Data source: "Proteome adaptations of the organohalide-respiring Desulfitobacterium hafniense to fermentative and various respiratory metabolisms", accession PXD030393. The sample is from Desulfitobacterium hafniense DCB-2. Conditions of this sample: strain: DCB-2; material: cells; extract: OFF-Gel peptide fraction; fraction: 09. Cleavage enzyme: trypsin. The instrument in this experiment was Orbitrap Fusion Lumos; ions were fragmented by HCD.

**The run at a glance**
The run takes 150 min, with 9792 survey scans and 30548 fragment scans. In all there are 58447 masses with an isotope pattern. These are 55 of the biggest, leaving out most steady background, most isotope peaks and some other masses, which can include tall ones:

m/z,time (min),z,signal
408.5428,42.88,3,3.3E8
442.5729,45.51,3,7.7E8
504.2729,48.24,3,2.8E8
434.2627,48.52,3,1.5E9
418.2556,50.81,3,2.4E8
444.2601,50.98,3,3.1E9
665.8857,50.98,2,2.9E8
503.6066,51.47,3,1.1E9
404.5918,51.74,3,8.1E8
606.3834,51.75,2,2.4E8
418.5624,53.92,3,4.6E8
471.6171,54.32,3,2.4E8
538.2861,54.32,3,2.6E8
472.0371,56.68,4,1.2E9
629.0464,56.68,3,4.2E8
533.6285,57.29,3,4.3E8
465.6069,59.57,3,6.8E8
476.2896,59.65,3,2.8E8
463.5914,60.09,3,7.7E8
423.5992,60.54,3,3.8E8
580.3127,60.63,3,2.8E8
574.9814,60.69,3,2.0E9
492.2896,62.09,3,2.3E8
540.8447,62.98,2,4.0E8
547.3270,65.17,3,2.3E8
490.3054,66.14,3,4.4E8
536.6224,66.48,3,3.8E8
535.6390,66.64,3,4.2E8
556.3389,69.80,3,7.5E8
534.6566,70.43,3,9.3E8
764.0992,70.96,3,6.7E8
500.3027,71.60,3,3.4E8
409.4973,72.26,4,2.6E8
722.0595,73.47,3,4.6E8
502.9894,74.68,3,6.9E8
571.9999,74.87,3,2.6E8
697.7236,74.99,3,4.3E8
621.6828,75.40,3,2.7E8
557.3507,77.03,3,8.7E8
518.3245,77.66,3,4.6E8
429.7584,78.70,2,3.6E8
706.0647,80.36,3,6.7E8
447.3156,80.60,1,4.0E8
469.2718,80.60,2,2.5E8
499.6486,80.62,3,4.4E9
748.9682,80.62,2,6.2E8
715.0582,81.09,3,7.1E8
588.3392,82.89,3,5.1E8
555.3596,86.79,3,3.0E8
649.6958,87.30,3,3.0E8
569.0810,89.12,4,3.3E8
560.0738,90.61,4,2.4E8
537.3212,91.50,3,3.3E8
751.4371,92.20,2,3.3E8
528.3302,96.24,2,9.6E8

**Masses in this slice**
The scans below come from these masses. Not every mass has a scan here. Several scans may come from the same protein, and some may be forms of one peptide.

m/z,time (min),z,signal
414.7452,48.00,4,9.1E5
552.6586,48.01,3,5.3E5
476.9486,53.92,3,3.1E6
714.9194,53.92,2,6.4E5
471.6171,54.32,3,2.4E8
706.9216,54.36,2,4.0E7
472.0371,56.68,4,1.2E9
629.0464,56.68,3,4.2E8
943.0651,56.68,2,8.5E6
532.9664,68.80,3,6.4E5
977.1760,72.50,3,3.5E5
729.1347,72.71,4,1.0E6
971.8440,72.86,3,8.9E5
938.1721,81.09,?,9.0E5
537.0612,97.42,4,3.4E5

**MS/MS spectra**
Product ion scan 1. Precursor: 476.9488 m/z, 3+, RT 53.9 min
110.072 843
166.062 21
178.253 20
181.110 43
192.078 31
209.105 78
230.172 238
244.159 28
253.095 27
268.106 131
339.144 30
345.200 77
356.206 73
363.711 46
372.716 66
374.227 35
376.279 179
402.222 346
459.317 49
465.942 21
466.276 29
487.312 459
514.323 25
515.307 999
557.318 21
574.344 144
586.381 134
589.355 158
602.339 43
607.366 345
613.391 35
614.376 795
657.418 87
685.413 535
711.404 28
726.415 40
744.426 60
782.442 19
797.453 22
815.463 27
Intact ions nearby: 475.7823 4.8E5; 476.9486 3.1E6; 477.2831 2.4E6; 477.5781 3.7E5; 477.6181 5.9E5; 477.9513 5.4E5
Proposed peptide: (+229.16)-DGIVAH(+15.99)NTK(+229.16) [45%]
Protein: 4Fe-4S ferredoxin iron-sulfur binding domain protein (Dhaf_3360, B8G2M8), if the peptide is right
Identified fragments: b3+ (515.307), Imm-H (110.072), b4+ (614.376), b5+ (685.413), a3+ (487.312), b2+ (402.222), cleaved tag (230.172), y1+ (376.279), y3-NH3+ (574.344), a4+ (586.381), internal-H(+15.99)N (268.106), a5+ (657.418), b1+ (345.200), y4++ (372.716), y4+ (744.426), y2-H2O+ (459.317), y4-H2O++ (363.711), y4-H2O+ (726.415), a2+ (374.227), internal-AH(+15.99)N (339.144), y5+ (815.463), y5-H2O+ (797.453)

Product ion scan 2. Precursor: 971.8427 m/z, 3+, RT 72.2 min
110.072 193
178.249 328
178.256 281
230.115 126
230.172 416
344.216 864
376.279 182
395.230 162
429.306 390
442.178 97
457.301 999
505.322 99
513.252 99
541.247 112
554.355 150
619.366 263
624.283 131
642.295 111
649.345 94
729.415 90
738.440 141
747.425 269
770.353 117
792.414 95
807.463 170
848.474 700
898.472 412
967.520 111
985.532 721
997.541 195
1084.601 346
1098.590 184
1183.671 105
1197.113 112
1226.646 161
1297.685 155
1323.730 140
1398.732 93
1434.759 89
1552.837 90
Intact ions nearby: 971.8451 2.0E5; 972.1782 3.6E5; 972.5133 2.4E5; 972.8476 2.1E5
Proposed peptide: (+229.16)-NLPPSC(+57.02)VTQATQGM(+15.99)VVHTQNEK(+229.16) [99%]
Protein: 4Fe-4S ferredoxin, iron-sulphur binding, conserved site (Dhaf_3777, B8FRN3)
Identified fragments: b2+ (457.301), b1+ (344.216), y6+ (985.532), y5+ (848.474), cleaved tag (230.172), b6+ (898.472), a2+ (429.306), y7+ (1084.601), y4+ (747.425), y3+ (619.366), b7+ (997.541), Imm-H (110.072), b8+ (1098.590), y1+ (376.279), internal-LPPS (395.230), b9+ (1226.646), b10+ (1297.685), b3+ (554.355), b5+ (738.440), y10-CH4SO+ (1323.730), internal-TQ (230.115), internal-PPSC(+57.02)V (541.247), internal-PPSC(+57.02)VT (642.295), y6-H2O+ (967.520), y8+ (1183.671), y2+ (505.322), internal-PPSC(+57.02) (442.178), b11+ (1398.732), y4-H2O+ (729.415), y12-CH4SO+ (1552.837)

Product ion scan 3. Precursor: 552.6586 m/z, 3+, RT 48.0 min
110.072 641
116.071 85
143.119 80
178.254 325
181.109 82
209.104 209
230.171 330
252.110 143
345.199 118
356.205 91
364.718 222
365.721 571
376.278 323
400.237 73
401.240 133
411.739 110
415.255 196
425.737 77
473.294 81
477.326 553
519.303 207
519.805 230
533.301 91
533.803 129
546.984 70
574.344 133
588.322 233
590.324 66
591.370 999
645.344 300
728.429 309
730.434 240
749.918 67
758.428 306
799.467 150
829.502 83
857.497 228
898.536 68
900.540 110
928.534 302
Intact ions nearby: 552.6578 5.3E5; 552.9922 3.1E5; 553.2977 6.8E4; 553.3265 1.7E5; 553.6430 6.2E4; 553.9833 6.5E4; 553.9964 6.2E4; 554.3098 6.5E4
Proposed peptide: DK(+229.16)DGIVAHNTK(+229.16) [99%]
Protein: 4Fe-4S ferredoxin iron-sulfur binding domain protein (Dhaf_3360, B8G2M8)
Identified fragments: y3+ (591.370), Imm-H (110.072), y2+ (477.326), cleaved tag (230.171), y1+ (376.278), y4+ (728.429), b5+ (758.428), b7+ (928.534), b4+ (645.344), a5+ (730.434), b3+ (588.322), b6+ (857.497), y4++ (364.718), internal-AH (209.104), y5+ (799.467), internal-HN (252.110), y3-NH3+ (574.344), a7+ (900.540), y4-NH3++ (356.205), b8++ (533.301), a6+ (829.502), internal-AH-CO (181.109), b2+ (473.294), y5++ (400.237), p-NH3+++ (546.984), y6+ (898.536), b9++ (590.324)

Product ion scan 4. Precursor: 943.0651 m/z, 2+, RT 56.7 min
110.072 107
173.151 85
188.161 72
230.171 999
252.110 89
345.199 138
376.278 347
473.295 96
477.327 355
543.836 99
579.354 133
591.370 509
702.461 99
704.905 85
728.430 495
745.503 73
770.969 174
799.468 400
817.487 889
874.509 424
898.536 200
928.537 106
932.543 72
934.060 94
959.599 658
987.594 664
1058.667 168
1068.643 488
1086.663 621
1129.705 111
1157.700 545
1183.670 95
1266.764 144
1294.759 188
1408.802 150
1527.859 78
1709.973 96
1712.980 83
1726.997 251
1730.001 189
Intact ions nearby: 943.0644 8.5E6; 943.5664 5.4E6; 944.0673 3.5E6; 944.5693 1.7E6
Against scan 3, this peptide measures about 229.16 Da heavier. Shared peaks include that scan's y1+, y2+, y3+, y4+, y5+ and y6+. Shifted by that mass: scan 3's b2+ to 702.461, b3+ to 817.487, b4+ to 874.509, b5+ to 987.594, b6+ to 1086.663.
Proposed peptide: (+229.16)-DK(+229.16)DGIVAHNTK(+229.16) [99%]
Protein: 4Fe-4S ferredoxin iron-sulfur binding domain protein (Dhaf_3360, B8G2M8)
Identified fragments: cleaved tag (230.171), b3+ (817.487), b5+ (987.594), a5+ (959.599), b6+ (1086.663), b7+ (1157.700), y3+ (591.370), y4+ (728.430), y8+ (1068.643), b4+ (874.509), y5+ (799.468), y2+ (477.327), y1+ (376.278), y6+ (898.536), b8+ (1294.759), y10++ (770.969), a6+ (1058.667), b9+ (1408.802), a8+ (1266.764), b1+ (345.199), b7++ (579.354), a7+ (1129.705), Imm-H (110.072), b6++ (543.836), b2+ (702.461), internal-K(+229.16)D (473.295), y9+ (1183.670), p-H2O++ (934.060), internal-HN (252.110), b9++ (704.905)

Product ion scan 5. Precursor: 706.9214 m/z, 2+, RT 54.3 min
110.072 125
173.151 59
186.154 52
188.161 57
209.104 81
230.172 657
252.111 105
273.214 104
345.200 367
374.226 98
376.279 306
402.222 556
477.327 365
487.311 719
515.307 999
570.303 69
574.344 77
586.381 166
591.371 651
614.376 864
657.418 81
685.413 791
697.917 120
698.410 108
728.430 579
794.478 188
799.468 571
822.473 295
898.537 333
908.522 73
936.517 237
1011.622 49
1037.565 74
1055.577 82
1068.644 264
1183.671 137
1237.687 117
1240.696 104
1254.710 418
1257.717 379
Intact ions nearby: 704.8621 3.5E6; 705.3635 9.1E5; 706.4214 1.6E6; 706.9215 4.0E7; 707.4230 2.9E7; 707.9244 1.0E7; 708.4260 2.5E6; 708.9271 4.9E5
Against scan 3, the neutral mass is about 243.13 Da lighter. Shared peaks include scan 3's y1+, y2+, y3+, y4+, y5+ and y6+. Moved by the same mass: scan 3's b3+ to 345.200 (b1+ here), b4+ to 402.222 (b2+ here), b5+ to 515.307 (b3+ here), b6+ to 614.376 (b4+ here), b7+ to 685.413 (b5+ here).
Proposed peptide: (+229.16)-DGIVAHNTK(+229.16) [99%]
Protein: 4Fe-4S ferredoxin iron-sulfur binding domain protein (Dhaf_3360, B8G2M8)
Identified fragments: b3+ (515.307), b4+ (614.376), b5+ (685.413), a3+ (487.311), cleaved tag (230.172), y3+ (591.371), y4+ (728.430), y5+ (799.468), b2+ (402.222), b1+ (345.200), y2+ (477.327), y6+ (898.537), y1+ (376.279), b6+ (822.473), y8+ (1068.644), b7+ (936.517), a6+ (794.478), a4+ (586.381), Imm-H (110.072), p-H2O++ (697.917), p-NH3++ (698.410), internal-HN (252.111), a2+ (374.226), internal-AH (209.104), a5+ (657.418), y3-NH3+ (574.344), b8+ (1037.565), a7+ (908.522), y7+ (1011.622)

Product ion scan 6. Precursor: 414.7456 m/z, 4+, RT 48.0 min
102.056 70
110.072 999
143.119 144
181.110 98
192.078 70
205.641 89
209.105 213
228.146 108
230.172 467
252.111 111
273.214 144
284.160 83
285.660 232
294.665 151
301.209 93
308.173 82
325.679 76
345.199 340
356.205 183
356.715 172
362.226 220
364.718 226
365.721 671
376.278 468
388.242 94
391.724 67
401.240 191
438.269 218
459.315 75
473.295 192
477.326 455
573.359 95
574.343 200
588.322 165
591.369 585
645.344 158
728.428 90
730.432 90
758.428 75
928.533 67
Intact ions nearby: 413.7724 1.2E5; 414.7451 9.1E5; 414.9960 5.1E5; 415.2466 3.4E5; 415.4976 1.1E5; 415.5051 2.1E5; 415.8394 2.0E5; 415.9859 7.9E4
The same neutral mass as scan 3, in a different charge state and at about the same time. Recurring here: scan 3's b4+, b5+, b7+, y1+, y2+, y3+, y4+ and y4++.
Proposed peptide: DK(+229.16)DGIVAHNTK(+229.16) [99%]
Protein: 4Fe-4S ferredoxin iron-sulfur binding domain protein (Dhaf_3360, B8G2M8)
Identified fragments: Imm-H (110.072), y3+ (591.369), y1+ (376.278), cleaved tag (230.172), y2+ (477.326), b3-H2O++ (285.660), y4++ (364.718), internal-AH (209.105), y3-NH3+ (574.343), b2+ (473.295), y4-NH3++ (356.205), b3+ (588.322), b4+ (645.344), b3++ (294.665), internal-HN (252.111), b2-H2O++ (228.146), internal-AH-CO (181.110), y3-H2O+ (573.359), y4+ (728.428), a5+ (730.432), internal-VAH (308.173), y2-H2O+ (459.315), b5+ (758.428), b7+ (928.533), y5-NH3++ (391.724)

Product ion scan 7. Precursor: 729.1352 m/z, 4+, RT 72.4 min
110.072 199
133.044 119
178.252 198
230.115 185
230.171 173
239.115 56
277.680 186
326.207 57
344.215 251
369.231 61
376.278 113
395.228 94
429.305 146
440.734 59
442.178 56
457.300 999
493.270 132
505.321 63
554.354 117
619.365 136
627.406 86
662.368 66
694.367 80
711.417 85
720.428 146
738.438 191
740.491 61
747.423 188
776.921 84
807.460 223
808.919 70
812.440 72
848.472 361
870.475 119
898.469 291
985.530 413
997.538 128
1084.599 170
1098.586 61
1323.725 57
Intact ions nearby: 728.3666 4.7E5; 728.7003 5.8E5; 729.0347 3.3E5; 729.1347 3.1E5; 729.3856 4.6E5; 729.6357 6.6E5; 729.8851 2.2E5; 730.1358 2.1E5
The same neutral mass as scan 2, at another charge and at about the same time. The peaks in common include that scan's b8+, y1+, y2+, y3+, y4+, y5+, y6+ and y7+.
Proposed peptide: (+229.16)-NLPPSC(+57.02)VTQATQGM(+15.99)VVHTQNEK(+229.16) [99%]
Protein: 4Fe-4S ferredoxin, iron-sulphur binding, conserved site (Dhaf_3777, B8FRN3)
Identified fragments: b2+ (457.300), y6+ (985.530), y5+ (848.472), b6+ (898.469), b1+ (344.215), Imm-H (110.072), b5+ (738.438), y4+ (747.423), internal-TQ (230.115), cleaved tag (230.171), y7+ (1084.599), b5-H2O+ (720.428), a2+ (429.305), y3+ (619.365), y6++ (493.270), b7+ (997.538), Imm-C(cam) (133.044), a6+ (870.475), b3+ (554.354), y1+ (376.278), y8+++ (395.228), y12-CH4SO++ (776.921), y10++ (694.367), y12++ (808.919), y10-CH4SO++ (662.368), y2+ (505.321), b8+ (1098.586), y10-CH4SO+ (1323.725), internal-PPSC(+57.02) (442.178), internal-HT (239.115)

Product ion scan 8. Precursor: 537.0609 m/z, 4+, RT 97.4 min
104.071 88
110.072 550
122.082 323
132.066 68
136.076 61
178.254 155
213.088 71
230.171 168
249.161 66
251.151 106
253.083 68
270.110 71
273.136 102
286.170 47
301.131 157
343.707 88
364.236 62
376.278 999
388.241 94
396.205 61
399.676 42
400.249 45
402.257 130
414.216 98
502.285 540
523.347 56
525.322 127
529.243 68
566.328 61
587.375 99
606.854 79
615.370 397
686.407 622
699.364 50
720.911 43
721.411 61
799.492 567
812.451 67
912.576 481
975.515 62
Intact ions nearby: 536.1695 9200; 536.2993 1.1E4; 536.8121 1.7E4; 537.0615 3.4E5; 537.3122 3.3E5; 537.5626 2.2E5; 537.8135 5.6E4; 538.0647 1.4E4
Proposed peptide: no reliable match

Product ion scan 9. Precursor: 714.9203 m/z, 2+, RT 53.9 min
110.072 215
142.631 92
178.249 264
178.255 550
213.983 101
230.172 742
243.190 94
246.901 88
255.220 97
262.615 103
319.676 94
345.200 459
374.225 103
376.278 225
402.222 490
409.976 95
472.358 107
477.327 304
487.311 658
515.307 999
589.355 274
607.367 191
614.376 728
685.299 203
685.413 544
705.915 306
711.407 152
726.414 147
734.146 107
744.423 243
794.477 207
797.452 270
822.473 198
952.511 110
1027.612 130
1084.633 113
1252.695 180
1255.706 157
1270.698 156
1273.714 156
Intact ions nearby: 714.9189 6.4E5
Proposed peptide: unknown

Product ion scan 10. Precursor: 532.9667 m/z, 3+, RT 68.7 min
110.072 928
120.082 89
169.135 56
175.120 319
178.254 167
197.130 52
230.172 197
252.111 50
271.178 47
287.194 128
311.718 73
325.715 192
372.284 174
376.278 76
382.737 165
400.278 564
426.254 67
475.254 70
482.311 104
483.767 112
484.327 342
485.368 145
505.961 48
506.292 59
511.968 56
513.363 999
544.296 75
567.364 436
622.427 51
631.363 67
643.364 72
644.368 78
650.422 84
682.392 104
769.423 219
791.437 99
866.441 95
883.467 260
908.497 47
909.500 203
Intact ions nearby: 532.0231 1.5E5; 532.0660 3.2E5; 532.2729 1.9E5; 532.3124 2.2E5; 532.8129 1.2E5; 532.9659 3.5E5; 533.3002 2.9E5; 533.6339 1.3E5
Proposed peptide: (+229.16)-GILHNSDM(+15.99)PVLR [99%]
Protein: Uncharacterized protein (Dhaf_3332, B8G2K0)
Identified fragments: b3+ (513.363), Imm-H (110.072), b2+ (400.278), y5-CH4SO+ (567.364), y4+ (484.327), y1+ (175.120), y8-CH4SO+ (883.467), y7-CH4SO+ (769.423), cleaved tag (230.172), b4++ (325.715), a2+ (372.284), b5++ (382.737), a3+ (485.368), b1+ (287.194), b7++ (483.767), y6-CH4SO+ (682.392), b4+ (650.422), b7-NH3++ (475.254), y5+ (631.363), b6++ (426.254), internal-PV-CO (169.135), internal-PV (197.130), a4+ (622.427), internal-HN (252.111), y2-NH3+ (271.178)

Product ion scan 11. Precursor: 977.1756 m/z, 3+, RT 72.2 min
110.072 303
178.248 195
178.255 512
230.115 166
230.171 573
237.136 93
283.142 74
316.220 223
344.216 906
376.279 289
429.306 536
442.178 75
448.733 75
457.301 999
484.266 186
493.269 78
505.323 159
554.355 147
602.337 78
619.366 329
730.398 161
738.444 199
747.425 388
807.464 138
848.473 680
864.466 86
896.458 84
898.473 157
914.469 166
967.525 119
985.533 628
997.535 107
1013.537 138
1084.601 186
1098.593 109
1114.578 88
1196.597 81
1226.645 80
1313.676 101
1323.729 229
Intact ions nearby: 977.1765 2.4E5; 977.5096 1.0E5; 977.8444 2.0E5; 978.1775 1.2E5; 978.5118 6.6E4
Proposed peptide: no peptide assigned

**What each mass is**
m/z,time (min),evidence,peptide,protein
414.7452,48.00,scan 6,DK(+229.16)DGIVAHNTK(+229.16),4Fe-4S ferredoxin iron-sulfur binding domain protein (B8G2M8)
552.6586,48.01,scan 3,DK(+229.16)DGIVAHNTK(+229.16),4Fe-4S ferredoxin iron-sulfur binding domain protein (B8G2M8)
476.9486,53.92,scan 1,(+229.16)-DGIVAH(+15.99)NTK(+229.16) (only a guess),"4Fe-4S ferredoxin iron-sulfur binding domain protein (B8G2M8), if the peptide is right"
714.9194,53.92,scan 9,not assigned,-
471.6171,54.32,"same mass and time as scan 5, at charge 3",(+229.16)-DGIVAHNTK(+229.16),4Fe-4S ferredoxin iron-sulfur binding domain protein (B8G2M8)
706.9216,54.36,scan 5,(+229.16)-DGIVAHNTK(+229.16),4Fe-4S ferredoxin iron-sulfur binding domain protein (B8G2M8)
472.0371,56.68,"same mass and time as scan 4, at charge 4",(+229.16)-DK(+229.16)DGIVAHNTK(+229.16),4Fe-4S ferredoxin iron-sulfur binding domain protein (B8G2M8)
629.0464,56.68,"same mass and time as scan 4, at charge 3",(+229.16)-DK(+229.16)DGIVAHNTK(+229.16),4Fe-4S ferredoxin iron-sulfur binding domain protein (B8G2M8)
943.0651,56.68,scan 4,(+229.16)-DK(+229.16)DGIVAHNTK(+229.16),4Fe-4S ferredoxin iron-sulfur binding domain protein (B8G2M8)
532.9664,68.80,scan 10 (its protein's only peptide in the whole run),(+229.16)-GILHNSDM(+15.99)PVLR,Uncharacterized protein (B8G2K0) (rests on one peptide)
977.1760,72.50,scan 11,not assigned,-
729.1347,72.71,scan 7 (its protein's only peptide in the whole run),(+229.16)-NLPPSC(+57.02)VTQATQGM(+15.99)VVHTQNEK(+229.16),"4Fe-4S ferredoxin, iron-sulphur binding, conserved site (B8FRN3) (rests on one peptide)"
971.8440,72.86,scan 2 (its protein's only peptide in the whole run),(+229.16)-NLPPSC(+57.02)VTQATQGM(+15.99)VVHTQNEK(+229.16),"4Fe-4S ferredoxin, iron-sulphur binding, conserved site (B8FRN3) (rests on one peptide)"
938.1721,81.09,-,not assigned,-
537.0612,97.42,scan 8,not assigned,-

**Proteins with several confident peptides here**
- Scans 3, 4, 5 and 6: 2 peptides of 4Fe-4S ferredoxin iron-sulfur binding domain protein (Dhaf_3360, B8G2M8). These scans cover residues 122-132 of its 224 residues. Scan 1 may belong here too.